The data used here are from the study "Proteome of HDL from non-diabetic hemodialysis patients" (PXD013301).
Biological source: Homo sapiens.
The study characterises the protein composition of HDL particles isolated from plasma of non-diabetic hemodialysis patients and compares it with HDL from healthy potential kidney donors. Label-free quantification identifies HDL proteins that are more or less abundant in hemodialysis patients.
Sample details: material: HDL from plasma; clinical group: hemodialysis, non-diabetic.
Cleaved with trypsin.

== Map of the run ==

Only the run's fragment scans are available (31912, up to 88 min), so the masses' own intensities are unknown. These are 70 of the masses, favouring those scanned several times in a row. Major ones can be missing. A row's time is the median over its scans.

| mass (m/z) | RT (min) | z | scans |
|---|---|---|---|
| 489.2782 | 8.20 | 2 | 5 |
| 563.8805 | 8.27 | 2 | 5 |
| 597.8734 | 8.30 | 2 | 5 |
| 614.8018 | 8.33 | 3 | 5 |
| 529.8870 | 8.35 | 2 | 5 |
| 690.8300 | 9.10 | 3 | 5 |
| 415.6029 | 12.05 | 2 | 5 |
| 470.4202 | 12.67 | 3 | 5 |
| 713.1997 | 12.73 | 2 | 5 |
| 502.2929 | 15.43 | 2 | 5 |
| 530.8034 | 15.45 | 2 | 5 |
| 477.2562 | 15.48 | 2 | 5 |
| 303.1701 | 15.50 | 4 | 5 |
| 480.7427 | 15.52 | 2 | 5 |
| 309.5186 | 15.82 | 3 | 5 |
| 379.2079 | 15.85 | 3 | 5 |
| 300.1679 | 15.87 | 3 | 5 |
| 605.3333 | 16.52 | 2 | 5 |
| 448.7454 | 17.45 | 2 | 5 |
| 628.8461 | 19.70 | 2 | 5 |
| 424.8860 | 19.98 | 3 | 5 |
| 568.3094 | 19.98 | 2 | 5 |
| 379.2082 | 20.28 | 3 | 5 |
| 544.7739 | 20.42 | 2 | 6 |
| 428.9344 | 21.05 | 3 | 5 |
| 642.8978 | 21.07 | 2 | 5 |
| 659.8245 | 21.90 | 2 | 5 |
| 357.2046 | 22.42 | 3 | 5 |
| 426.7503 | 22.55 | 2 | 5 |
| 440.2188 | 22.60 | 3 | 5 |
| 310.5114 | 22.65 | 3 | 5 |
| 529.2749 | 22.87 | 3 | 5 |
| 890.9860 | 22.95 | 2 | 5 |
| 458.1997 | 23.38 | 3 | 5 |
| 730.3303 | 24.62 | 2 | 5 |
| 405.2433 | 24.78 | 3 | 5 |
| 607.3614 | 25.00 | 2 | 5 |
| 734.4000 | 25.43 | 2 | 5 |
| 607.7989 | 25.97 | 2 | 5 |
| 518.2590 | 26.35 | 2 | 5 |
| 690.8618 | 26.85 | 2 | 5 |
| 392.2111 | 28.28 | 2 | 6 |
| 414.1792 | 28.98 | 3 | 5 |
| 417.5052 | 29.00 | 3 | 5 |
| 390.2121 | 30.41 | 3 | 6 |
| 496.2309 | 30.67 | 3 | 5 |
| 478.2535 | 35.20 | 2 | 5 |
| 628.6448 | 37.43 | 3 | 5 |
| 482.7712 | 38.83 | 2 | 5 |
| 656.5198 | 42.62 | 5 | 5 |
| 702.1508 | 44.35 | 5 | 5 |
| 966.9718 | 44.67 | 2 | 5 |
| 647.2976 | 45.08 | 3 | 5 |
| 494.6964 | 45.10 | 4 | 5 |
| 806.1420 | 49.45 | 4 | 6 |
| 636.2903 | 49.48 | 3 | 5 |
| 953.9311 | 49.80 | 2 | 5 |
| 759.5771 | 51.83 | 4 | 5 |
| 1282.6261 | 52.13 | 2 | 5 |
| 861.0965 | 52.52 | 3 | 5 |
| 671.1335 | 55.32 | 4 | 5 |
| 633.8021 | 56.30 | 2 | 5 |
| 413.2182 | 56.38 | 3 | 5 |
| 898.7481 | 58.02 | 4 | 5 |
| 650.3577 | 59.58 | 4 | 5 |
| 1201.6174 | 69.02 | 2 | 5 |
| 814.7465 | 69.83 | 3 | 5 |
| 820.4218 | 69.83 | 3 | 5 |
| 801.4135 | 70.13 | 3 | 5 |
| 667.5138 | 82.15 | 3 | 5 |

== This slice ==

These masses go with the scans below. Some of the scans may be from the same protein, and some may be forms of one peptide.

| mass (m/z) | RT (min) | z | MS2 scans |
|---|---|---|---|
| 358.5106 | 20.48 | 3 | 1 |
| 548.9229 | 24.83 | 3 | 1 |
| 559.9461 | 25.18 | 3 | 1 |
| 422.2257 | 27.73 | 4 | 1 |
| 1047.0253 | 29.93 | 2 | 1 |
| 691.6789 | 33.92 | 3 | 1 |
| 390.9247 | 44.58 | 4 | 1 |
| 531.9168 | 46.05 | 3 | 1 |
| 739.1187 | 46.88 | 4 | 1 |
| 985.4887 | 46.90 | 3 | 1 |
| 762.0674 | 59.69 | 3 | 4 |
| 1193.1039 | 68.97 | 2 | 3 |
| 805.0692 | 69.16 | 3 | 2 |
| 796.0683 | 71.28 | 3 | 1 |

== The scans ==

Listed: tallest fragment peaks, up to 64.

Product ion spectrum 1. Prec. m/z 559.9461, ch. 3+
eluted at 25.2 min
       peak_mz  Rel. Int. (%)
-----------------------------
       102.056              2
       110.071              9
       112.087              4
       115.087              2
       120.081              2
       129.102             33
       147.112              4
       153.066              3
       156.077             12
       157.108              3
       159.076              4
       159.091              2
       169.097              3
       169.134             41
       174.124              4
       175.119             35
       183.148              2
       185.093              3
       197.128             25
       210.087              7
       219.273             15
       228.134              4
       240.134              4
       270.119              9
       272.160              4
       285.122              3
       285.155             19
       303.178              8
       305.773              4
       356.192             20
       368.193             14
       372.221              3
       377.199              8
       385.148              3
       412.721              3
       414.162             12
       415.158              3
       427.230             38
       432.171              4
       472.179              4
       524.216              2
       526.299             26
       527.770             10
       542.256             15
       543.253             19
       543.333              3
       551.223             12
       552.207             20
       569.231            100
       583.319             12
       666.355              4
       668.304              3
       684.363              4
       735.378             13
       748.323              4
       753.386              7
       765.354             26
What each peak is: 156.077: y(1) +H, 270.119: y(2) +N, 385.148: y(3) +D, 472.179: y(4) +S, 569.231: y(5) +P, 285.122: y(5)++, 668.304: y(6) +V, 765.354: y(7) +P, 285.155: b(2) +(cam)-VQ, 356.192: b(3) +A, 427.230: b(4) +A, 526.299: b(5) +V, 583.319: b(6) +G, 684.363: b(7) +T, 551.223: y(5)-H2O, 552.207: y(5)-NH3, 748.323: y(7)-NH3, 666.355: b(7)-H2O, 753.386: b(8)-H2O, 129.102: a(1), 159.076: internal GT, 169.097: internal AP, 169.134: internal PV-CO, 185.093: internal PS, 197.128: internal PV, 228.134: internal AVG, 240.134: internal AAP, 414.162: internal PSDN, 110.071: imm. H
Peptide: (cam)-VQAAVGTSAAPVPSDNH (prob. 75%)
Source protein: Apolipoprotein E (APOE, P02649), if the peptide is right

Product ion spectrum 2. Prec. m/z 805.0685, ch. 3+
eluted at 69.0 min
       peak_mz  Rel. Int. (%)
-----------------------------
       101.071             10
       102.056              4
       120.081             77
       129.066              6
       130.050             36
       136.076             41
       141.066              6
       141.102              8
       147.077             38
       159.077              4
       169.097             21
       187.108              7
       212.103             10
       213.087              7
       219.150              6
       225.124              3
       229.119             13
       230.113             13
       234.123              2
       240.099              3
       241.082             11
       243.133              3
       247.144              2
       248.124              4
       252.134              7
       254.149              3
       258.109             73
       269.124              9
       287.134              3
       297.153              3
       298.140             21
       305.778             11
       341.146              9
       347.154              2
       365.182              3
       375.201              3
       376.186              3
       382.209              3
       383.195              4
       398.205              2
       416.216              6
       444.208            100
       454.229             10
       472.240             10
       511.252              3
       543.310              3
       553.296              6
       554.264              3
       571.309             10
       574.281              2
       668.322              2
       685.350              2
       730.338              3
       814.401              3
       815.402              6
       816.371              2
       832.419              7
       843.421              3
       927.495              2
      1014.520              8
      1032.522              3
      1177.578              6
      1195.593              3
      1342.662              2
What each peak is: 147.077: y(1) +Q, 347.154: y(3) +AT(fo), 444.208: y(4) +P, 730.338: y(7) +GTQ, 843.421: y(8) +L, 129.066: b(2) +AG, 230.113: b(3) +T, 472.240: b(5) +EL, 571.309: b(6) +V, 685.350: b(7) +N, 832.419: b(8) +F, 1032.522: b(10) +LS, 1195.593: b(11) +Y, 1342.662: b(12) +F, 130.050: y(1)-NH3, 258.109: y(2)-H2O, 554.264: y(5)-H2O, 212.103: b(3)-H2O, 341.146: b(4)-H2O, 454.229: b(5)-H2O, 553.296: b(6)-H2O, 668.322: b(7)-NH3, 814.401: b(8)-H2O, 815.402: b(8)-NH3, 927.495: b(9)-H2O, 1014.520: b(10)-H2O, 1177.578: b(11)-H2O, 101.071: a(2), 543.310: a(6), 141.066: internal GT-H2O, 141.102: internal PA-CO, 159.077: internal GT, 169.097: internal PA, 219.150: internal FV-CO, 225.124: internal EL-H2O, 229.119: internal VE, 243.133: internal EL, 247.144: internal FV, 269.124: internal GTQ-H2O, 287.134: internal GTQ, 297.153: internal QPA, 298.140: internal PAT(fo), 375.201: internal NFL, 376.186: internal FVE, 398.205: internal TQPA, 511.252: internal FLSY, 102.056: imm. E, 120.081: imm. F, 136.076: imm. Y
Peptide: AGTELVNFLSYFVELGTQPAT(fo)Q (prob. 65%); or AGTELVNFLSYFVELGT(fo)QPATQ (prob. 15%)
Positional isomers that this scan does not fully resolve.
Source protein: Apolipoprotein A-II (APOA2, P02652), if the peptide is right

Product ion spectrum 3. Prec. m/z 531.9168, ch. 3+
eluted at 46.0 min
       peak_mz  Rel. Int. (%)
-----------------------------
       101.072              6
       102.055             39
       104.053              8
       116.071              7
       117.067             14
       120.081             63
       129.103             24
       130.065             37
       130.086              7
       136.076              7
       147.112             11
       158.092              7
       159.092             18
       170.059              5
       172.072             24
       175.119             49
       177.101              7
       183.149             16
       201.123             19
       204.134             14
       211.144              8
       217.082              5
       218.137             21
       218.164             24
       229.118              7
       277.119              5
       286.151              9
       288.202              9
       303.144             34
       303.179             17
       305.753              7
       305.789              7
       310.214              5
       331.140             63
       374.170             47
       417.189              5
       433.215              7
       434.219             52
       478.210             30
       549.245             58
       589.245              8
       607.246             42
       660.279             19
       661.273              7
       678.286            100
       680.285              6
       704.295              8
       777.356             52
What each peak is: 175.119: y(1) +R, 303.179: y(2) +Q, 434.219: y(3) +M, 549.245: y(4) +D, 678.286: y(5) +E, 777.356: y(6) +V, 331.140: b(2) +(cam)-SW, 478.210: b(3) +F, 607.246: b(4) +E, 704.295: b(5) +P, 158.092: y(1)-NH3, 286.151: y(2)-NH3, 417.189: y(3)-NH3, 660.279: y(5)-H2O, 589.245: b(4)-H2O, 117.067: a(1), 303.144: a(2), 183.149: internal PL-CO, 201.123: internal VE-CO, 211.144: internal PL, 229.118: internal VE, 277.119: internal FE, 310.214: internal PLV, 374.170: internal FEP, 101.072: imm. Q, 102.055: imm. E, 104.053: imm. M, 120.081: imm. F, 159.092: imm. W
Peptide: (cam)-SWFEPLVEDMQR (prob. 70%)
Source protein: Apolipoprotein E (APOE, P02649), if the peptide is right

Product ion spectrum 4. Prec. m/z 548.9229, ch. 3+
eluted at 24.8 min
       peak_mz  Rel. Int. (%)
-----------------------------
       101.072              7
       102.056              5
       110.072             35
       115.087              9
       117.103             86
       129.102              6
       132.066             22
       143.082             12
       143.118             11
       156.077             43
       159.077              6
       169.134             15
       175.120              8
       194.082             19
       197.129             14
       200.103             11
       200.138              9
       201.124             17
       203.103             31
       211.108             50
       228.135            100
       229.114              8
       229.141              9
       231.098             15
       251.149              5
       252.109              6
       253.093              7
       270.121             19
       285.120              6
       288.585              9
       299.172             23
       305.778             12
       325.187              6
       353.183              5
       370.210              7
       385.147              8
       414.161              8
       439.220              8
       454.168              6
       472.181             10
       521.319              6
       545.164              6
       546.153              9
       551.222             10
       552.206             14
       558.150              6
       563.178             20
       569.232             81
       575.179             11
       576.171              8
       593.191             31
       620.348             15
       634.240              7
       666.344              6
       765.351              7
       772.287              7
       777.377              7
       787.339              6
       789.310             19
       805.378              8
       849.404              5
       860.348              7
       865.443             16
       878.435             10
What each peak is: none made
Peptide: unknown

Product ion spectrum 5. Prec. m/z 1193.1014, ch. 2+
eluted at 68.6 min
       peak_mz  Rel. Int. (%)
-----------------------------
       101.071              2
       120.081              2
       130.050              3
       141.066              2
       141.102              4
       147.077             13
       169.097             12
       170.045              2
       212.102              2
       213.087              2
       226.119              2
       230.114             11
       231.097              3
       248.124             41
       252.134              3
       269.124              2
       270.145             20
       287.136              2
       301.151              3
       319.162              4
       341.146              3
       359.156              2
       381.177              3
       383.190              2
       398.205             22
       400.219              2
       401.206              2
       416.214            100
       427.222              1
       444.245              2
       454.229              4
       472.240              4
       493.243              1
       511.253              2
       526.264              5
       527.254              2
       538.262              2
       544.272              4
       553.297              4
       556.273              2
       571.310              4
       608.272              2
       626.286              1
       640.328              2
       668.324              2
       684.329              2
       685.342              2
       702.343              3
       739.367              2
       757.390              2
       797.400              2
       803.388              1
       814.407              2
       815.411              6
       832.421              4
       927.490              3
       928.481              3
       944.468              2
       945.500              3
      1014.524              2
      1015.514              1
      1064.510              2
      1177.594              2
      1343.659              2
What each peak is: 147.077: y(1) +Q, 248.124: y(2) +T, 319.162: y(3) +A, 416.214: y(4) +P, 544.272: y(5) +Q, 702.343: y(7) +GT, 944.468: y(9) +EL, 230.114: b(3) +AGT, 359.156: b(4) +E, 472.240: b(5) +L, 571.310: b(6) +V, 832.421: b(8) +NF, 945.500: b(9) +L, 130.050: y(1)-NH3, 231.097: y(2)-NH3, 301.151: y(3)-H2O, 398.205: y(4)-H2O, 526.264: y(5)-H2O, 684.329: y(7)-H2O, 212.102: b(3)-H2O, 341.146: b(4)-H2O, 454.229: b(5)-H2O, 553.297: b(6)-H2O, 668.324: b(7)-NH3, 814.407: b(8)-H2O, 927.490: b(9)-H2O, 928.481: b(9)-NH3, 1014.524: b(10)-H2O, 1015.514: b(10)-NH3, 1177.594: b(11)-H2O, 101.071: a(2), 444.245: a(5), 141.102: internal PA-CO, 169.097: internal PA, 226.119: internal QP, 252.134: internal PAT-H2O, 269.124: internal GTQ-H2O, 270.145: internal PAT, 287.136: internal GTQ, 400.219: internal LGTQ, 401.206: internal GTEL, 511.253: internal FLSY, 120.081: imm. F
Peptide: AGTELVNFLSYFVELGTQPATQ (prob. 99%)
Source protein: Apolipoprotein A-II (APOA2, P02652)

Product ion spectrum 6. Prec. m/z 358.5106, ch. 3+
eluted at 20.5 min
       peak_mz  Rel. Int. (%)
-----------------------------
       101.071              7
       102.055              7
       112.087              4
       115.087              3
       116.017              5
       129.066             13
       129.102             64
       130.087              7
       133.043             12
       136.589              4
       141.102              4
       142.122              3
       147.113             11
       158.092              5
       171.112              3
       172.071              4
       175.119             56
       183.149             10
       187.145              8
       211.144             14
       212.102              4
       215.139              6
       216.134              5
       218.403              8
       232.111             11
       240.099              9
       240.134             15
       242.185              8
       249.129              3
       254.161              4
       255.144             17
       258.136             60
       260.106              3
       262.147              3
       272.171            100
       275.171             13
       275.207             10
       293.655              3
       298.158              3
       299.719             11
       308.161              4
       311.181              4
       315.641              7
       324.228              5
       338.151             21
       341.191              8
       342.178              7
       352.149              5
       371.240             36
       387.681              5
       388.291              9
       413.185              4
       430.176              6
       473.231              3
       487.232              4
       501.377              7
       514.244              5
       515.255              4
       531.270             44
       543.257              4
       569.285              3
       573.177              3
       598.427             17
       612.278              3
What each peak is: 175.119: y(1) +R, 272.171: y(2) +P, 136.589: y(2)++, 371.240: y(3) +V, 531.270: y(4) +C(cam), 430.176: b(4), 543.257: b(5) +L, 352.149: b(6)++ +C(cam), 158.092: y(1)-NH3, 254.161: y(2)-H2O, 255.144: y(2)-NH3, 514.244: y(4)-NH3, 112.087: imm. R-NH3, 133.043: imm. C(cam)
Peptide: M(ox)KD(-h2o)GLC(cam)VPR (prob. 85%)
Source protein: Apolipoprotein M (APOM, O95445)

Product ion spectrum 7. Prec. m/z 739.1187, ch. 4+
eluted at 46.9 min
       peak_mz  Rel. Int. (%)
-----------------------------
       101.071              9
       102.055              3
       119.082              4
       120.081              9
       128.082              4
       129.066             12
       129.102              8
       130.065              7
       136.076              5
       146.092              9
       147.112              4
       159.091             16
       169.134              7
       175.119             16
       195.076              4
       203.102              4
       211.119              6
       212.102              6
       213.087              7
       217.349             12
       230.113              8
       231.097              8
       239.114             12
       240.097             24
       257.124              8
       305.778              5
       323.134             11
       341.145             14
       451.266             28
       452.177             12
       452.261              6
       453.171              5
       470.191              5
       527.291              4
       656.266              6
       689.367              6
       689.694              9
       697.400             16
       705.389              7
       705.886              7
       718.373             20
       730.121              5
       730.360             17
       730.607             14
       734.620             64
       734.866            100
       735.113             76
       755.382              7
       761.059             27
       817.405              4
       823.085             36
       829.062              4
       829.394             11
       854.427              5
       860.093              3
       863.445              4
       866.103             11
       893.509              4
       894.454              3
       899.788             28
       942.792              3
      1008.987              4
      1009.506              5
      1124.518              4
What each peak is: 175.119: y(1) +R, 451.266: y(3) +YL, 705.389: y(11)++, 689.367: y(16)+++, 718.373: y(17)+++ +S, 761.059: y(18)+++ +Q, 823.085: y(19)+++ +W, 866.103: y(20)+++ +E, 899.788: y(21)+++ +T, 257.124: b(2) +QQ, 829.394: b(13)++, 854.427: y(13)-NH3++, 239.114: b(2)-H2O, 240.097: b(2)-NH3, 341.145: b(3)-NH3, 470.191: b(4)-NH3, 656.266: b(5)-NH3, 101.071: a(1), 734.620: prec-H2O++++, 734.866: prec-NH3++++, 203.102: internal TE-CO, 212.102: internal QT-H2O, 213.087: internal TE-H2O, 230.113: internal QT, 231.097: internal TE, 102.055: imm. E, 120.081: imm. F, 136.076: imm. Y, 159.091: imm. W, 705.886: y(11)++ 13C, 735.113: prec-NH3++++ 13C
Peptide: QQTEWQSGQRWELALGRFWDYLR (prob. 90%)
Source protein: Apolipoprotein E (APOE, P02649)

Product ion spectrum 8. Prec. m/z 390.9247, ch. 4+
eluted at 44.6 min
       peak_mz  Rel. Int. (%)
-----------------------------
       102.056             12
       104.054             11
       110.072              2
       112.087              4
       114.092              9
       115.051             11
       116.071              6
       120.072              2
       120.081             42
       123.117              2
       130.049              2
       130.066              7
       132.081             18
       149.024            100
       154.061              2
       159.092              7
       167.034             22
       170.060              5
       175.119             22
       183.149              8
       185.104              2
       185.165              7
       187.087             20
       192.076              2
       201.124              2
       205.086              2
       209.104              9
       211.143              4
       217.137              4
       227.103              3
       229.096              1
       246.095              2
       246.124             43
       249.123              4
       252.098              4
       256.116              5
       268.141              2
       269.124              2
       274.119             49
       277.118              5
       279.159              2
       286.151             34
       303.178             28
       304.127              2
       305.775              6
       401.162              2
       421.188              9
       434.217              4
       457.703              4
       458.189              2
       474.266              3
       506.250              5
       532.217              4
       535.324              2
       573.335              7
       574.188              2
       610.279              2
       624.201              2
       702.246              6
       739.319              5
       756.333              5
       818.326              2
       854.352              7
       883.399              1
What each peak is: 175.119: y(1) +R, 303.178: y(2) +Q, 434.217: y(3) +M, 702.246: y(5) +E(al)D, 401.162: y(6)++ +V, 457.703: y(7)++ +L, 274.119: b(2) +SW, 421.188: b(3) +F, 286.151: y(2)-NH3, 532.217: b(4)-H2O, 246.124: a(2), 183.149: internal PL-CO, 211.143: internal PL, 227.103: internal EP, 249.123: internal FE-CO, 277.118: internal FE, 102.056: imm. E, 104.054: imm. M, 112.087: imm. R-NH3, 120.081: imm. F, 159.092: imm. W
Peptide: SWFEPLVEDMQR plus an aluminium ion in place of three protons (+23.958 Da), site not determined (prob. 90%)
Source protein: Apolipoprotein E (APOE, P02649)

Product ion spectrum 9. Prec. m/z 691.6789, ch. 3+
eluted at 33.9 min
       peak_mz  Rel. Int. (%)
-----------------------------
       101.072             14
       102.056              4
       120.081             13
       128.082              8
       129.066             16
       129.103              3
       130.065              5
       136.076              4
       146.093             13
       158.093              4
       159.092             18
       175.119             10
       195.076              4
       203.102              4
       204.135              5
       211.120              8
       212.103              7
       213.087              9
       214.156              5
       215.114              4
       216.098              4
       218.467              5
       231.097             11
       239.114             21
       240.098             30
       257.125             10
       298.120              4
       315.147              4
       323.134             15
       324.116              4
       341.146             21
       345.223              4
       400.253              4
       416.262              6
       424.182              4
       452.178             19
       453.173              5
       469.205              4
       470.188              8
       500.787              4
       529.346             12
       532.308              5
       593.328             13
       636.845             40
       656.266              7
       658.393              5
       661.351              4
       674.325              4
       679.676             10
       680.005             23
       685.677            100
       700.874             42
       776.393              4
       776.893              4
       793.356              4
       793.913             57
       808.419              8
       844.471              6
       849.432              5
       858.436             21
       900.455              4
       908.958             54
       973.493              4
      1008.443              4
What each peak is: 175.119: y(1) +R, 345.223: y(3) +LG, 416.262: y(4) +A, 529.346: y(5) +L, 658.393: y(6) +E, 844.471: y(7) +W, 500.787: y(8)++ +R, 593.328: y(10)++ +GQ, 636.845: y(11)++ +S, 700.874: y(12)++ +Q, 793.913: y(13)++ +W, 858.436: y(14)++ +E, 908.958: y(15)++ +T, 257.125: b(2) +QQ, 158.093: y(1)-NH3, 215.114: y(2)-NH3, 849.432: y(14)-H2O++, 239.114: b(2)-H2O, 240.098: b(2)-NH3, 341.146: b(3)-NH3, 469.205: b(4)-H2O, 470.188: b(4)-NH3, 656.266: b(5)-NH3, 101.072: a(1), 685.677: prec-H2O+++, 203.102: internal TE-CO, 213.087: internal TE-H2O, 216.098: internal QS, 231.097: internal TE, 315.147: internal WQ, 102.056: imm. E, 159.092: imm. W
Peptide: QQTEWQSGQRWELALGR (prob. 99%)
Source protein: Apolipoprotein E (APOE, P02649)

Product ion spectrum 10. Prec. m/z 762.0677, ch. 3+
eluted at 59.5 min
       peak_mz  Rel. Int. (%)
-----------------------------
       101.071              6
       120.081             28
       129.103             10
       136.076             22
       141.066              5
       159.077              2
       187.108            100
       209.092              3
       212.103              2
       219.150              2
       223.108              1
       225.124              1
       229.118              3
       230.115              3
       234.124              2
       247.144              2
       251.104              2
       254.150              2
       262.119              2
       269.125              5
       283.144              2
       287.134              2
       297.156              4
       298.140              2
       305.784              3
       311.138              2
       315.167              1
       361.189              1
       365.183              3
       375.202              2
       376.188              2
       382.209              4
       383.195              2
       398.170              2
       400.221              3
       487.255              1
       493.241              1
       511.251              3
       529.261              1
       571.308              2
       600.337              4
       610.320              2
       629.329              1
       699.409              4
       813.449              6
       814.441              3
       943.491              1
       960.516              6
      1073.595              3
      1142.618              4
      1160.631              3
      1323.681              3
What each peak is: 187.108: y(2) +PA, 315.167: y(3) +Q, 814.441: y(8), 487.255: b(5), 600.337: b(6) +L, 699.409: b(7) +V, 813.449: b(8) +N, 960.516: b(9) +F, 1073.595: b(10) +L, 1160.631: b(11) +S, 297.156: y(3)-H2O, 298.140: y(3)-NH3, 120.081: b(3)-H2O++, 943.491: b(9)-NH3, 1142.618: b(11)-H2O, 141.066: internal GT-H2O, 159.077: internal GT, 212.103: internal TQ-H2O, 219.150: internal FV-CO, 223.108: internal SY-CO, 229.118: internal VE, 230.115: internal TQ, 234.124: internal NF-CO, 247.144: internal FV, 251.104: internal SY, 262.119: internal NF, 269.125: internal GTQ-H2O, 283.144: internal YF-CO, 287.134: internal GTQ, 311.138: internal YF, 361.189: internal VNF, 375.202: internal NFL, 376.188: internal FVE, 398.170: internal SYF, 400.221: internal LGTQ, 101.071: imm. Q, 136.076: imm. Y
Peptide: KAGTELVNFLSYFVELGTQPA (prob. 99%)
Source protein: Apolipoprotein A-II (APOA2, P02652)

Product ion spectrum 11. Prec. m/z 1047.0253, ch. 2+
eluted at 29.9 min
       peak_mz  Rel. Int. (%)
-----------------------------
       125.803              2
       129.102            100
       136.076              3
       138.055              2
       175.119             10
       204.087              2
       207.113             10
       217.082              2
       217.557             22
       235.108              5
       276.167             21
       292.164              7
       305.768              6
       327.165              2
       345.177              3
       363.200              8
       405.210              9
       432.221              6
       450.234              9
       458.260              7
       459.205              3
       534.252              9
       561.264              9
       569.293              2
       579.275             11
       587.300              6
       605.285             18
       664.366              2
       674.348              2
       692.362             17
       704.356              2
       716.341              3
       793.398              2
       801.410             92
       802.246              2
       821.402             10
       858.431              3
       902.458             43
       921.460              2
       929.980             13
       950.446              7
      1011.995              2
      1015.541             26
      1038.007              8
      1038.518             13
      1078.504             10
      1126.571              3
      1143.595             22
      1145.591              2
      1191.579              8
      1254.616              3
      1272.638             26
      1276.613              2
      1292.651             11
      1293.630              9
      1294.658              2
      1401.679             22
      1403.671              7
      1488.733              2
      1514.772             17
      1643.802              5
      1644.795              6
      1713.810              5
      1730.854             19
What each peak is: 175.119: y(1) +R, 276.167: y(2) +T, 405.210: y(3) +E, 534.252: y(4) +E, 605.285: y(5) +A, 704.356: y(6) +V, 801.410: y(7) +P, 902.458: y(8) +T, 1015.541: y(9) +L, 1143.595: y(10) +Q, 1272.638: y(11) +E, 1401.679: y(12) +E, 1514.772: y(13) +L, 1643.802: y(14) +E, 1730.854: y(15) +S, 929.980: y(16)++ +K, 235.108: b(2) +AY, 363.200: b(3) +K, 450.234: b(4) +S, 579.275: b(5) +E, 692.362: b(6) +L, 821.402: b(7) +E, 950.446: b(8) +E, 1078.504: b(9) +Q, 1191.579: b(10) +L, 1292.651: b(11) +T, 1126.571: y(10)-NH3, 1254.616: y(11)-H2O, 1713.810: y(15)-NH3, 921.460: y(16)-NH3++, 432.221: b(4)-H2O, 561.264: b(5)-H2O, 674.348: b(6)-H2O, 587.300: b(10)-H2O++, 207.113: a(2), 664.366: a(6), 1038.007: prec-H2O++, 1038.518: prec-NH3++, 217.082: internal SE, 292.164: internal YK, 327.165: internal KSE-H2O, 345.177: internal KSE, 458.260: internal KSEL, 459.205: internal SELE, 136.076: imm. Y, 1644.795: y(14) 13C
Peptide: AYKSELEEQLTPVAEETR (prob. 99%)
Source protein: Apolipoprotein E (APOE, P02649)

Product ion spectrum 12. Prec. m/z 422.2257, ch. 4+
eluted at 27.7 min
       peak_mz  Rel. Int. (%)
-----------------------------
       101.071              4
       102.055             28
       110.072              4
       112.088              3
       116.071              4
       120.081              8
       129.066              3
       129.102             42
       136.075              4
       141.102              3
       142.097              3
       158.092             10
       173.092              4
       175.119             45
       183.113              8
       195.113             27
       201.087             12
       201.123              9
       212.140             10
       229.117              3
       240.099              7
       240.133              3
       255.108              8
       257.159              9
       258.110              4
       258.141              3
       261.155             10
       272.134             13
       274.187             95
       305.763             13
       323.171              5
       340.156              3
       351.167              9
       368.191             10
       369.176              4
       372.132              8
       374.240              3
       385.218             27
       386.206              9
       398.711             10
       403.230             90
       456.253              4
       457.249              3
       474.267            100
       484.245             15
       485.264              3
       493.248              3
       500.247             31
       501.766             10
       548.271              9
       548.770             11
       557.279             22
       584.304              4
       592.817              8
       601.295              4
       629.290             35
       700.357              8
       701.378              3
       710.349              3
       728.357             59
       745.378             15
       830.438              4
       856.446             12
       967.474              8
What each peak is: 175.119: y(1) +R, 274.187: y(2) +V, 403.230: y(3) +E, 474.267: y(4) +A, 830.438: y(7) +EQV, 272.134: b(2) +DR, 385.218: b(3) +L, 500.247: b(4) +D, 629.290: b(5) +E, 728.357: b(6) +V, 856.446: b(7) +K, 493.248: b(8)++ +E, 557.279: b(9)++ +Q, 158.092: y(1)-NH3, 257.159: y(2)-NH3, 386.206: y(3)-NH3, 456.253: y(4)-H2O, 255.108: b(2)-NH3, 368.191: b(3)-NH3, 710.349: b(6)-H2O, 967.474: b(8)-H2O, 484.245: b(8)-H2O++, 548.271: b(9)-H2O++, 548.770: b(9)-NH3++, 601.295: a(5), 173.092: internal AE-CO, 201.087: internal AE, 201.123: internal LD-CO, 229.117: internal LD, 240.099: internal EQ-H2O, 258.110: internal EQ, 101.071: imm. Q, 102.055: imm. E, 112.088: imm. R-NH3
Peptide: DRLDEVKEQVAEVR (prob. 99%)
Source protein: Apolipoprotein E (APOE, P02649)

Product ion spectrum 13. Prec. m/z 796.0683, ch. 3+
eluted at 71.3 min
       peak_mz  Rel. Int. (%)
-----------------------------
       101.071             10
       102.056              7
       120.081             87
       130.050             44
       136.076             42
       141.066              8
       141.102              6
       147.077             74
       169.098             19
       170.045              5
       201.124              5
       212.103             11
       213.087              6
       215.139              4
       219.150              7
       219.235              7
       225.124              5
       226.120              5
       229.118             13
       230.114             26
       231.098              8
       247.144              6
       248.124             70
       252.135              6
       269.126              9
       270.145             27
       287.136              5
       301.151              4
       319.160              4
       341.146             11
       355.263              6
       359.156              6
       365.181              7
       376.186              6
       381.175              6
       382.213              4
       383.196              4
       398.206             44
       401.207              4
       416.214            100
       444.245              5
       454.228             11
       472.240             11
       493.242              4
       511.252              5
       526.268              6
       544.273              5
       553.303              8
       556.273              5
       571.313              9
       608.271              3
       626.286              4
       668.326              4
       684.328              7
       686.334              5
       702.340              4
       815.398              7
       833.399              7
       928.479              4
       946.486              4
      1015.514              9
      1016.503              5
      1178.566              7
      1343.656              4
Compared with scan 5, the neutral mass is about 0.99 Da heavier. Recurring here: scan 5's b(5), b(6), y(1), y(2), y(3), y(4), y(5) and y(7). Shifted by that mass: that scan's b(8) to 833.399, b(9) to 946.486.
What each peak is: 147.077: y(1) +Q, 248.124: y(2) +T, 319.160: y(3) +A, 416.214: y(4) +P, 544.273: y(5) +Q, 702.340: y(7) +GT, 230.114: b(3) +AGT, 359.156: b(4) +E, 472.240: b(5) +L, 571.313: b(6) +V, 686.334: b(7) +N(deam), 833.399: b(8) +F, 946.486: b(9) +L, 1343.656: b(12) +SYF, 130.050: y(1)-NH3, 231.098: y(2)-NH3, 301.151: y(3)-H2O, 398.206: y(4)-H2O, 526.268: y(5)-H2O, 684.328: y(7)-H2O, 212.103: b(3)-H2O, 341.146: b(4)-H2O, 454.228: b(5)-H2O, 553.303: b(6)-H2O, 668.326: b(7)-H2O, 815.398: b(8)-H2O, 928.479: b(9)-H2O, 1015.514: b(10)-H2O, 1016.503: b(10)-NH3, 1178.566: b(11)-H2O, 101.071: a(2), 444.245: a(5), 141.102: internal PA-CO, 169.098: internal PA, 201.124: internal LS, 219.150: internal FV-CO, 226.120: internal QP, 229.118: internal VE, 247.144: internal FV, 252.135: internal PAT-H2O, 269.126: internal GTQ-H2O, 270.145: internal PAT, 287.136: internal GTQ, 376.186: internal N(deam)FL, 511.252: internal FLSY, 102.056: imm. E, 120.081: imm. F, 136.076: imm. Y
Peptide: AGTELVN(deam)FLSYFVELGTQPATQ (prob. 99%)
Source protein: Apolipoprotein A-II (APOA2, P02652)

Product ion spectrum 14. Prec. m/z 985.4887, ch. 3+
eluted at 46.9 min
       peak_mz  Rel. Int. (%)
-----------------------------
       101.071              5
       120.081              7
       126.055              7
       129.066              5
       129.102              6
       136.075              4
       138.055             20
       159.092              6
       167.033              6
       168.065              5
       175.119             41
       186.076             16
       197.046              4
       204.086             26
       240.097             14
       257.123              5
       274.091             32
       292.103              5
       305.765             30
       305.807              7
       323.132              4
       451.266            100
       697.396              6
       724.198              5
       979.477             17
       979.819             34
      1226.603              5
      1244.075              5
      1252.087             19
What each peak is: 175.119: y(1) +R, 451.266: y(3) +YL, 257.123: b(2) +QQ, 1252.087: b(20)++, 240.097: b(2)-NH3, 101.071: a(1), 979.477: prec-NH3+++, 120.081: imm. F, 136.075: imm. Y, 159.092: imm. W, 979.819: prec-NH3+++ 13C
Peptide: QQTEWQSGQRWELALGRFWDYLR as its M+1 isotope (prob. 60%)
Source protein: Apolipoprotein E (APOE, P02649), if the peptide is right

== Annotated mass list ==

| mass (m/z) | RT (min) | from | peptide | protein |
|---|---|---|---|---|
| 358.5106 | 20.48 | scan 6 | M(ox)KD(-h2o)GLC(cam)VPR | APOM |
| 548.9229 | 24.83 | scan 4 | no label | - |
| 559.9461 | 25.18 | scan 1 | (cam)-VQAAVGTSAAPVPSDNH (uncertain) | APOE, if the peptide is right |
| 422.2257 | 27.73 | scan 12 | DRLDEVKEQVAEVR | APOE |
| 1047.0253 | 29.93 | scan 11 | AYKSELEEQLTPVAEETR | APOE |
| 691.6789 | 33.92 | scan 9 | QQTEWQSGQRWELALGR | APOE |
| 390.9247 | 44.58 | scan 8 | SWFEPLVEDMQR, carrying an aluminium ion in place of three protons (+23.958 Da) at an undetermined site | APOE |
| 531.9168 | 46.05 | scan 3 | (cam)-SWFEPLVEDMQR (uncertain) | APOE, if the peptide is right |
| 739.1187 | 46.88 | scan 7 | QQTEWQSGQRWELALGRFWDYLR | APOE |
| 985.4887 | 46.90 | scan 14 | QQTEWQSGQRWELALGRFWDYLR as its M+1 isotope (uncertain) | APOE, if the peptide is right |
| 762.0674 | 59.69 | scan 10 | KAGTELVNFLSYFVELGTQPA | APOA2 |
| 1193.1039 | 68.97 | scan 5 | AGTELVNFLSYFVELGTQPATQ | APOA2 |
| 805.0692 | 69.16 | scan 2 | AGTELVNFLSYFVELGTQPAT(fo)Q (uncertain) | APOA2, if the peptide is right |
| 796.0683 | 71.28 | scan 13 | AGTELVN(deam)FLSYFVELGTQPATQ | APOA2 |

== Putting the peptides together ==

- Scans 5, 10 and 13: 2 peptides of Apolipoprotein A-II (APOA2, P02652). These scans cover residues 78-100 of its 100 residues. Scan 2 may belong here too.
- Scans 7, 8, 9, 11 and 12: 5 peptides of Apolipoprotein E (APOE, P02649). These scans cover residues 34-56, 91-108, 245-258 and 281-292 of its 317 residues. Scans 1, 3 and 14 may belong here too.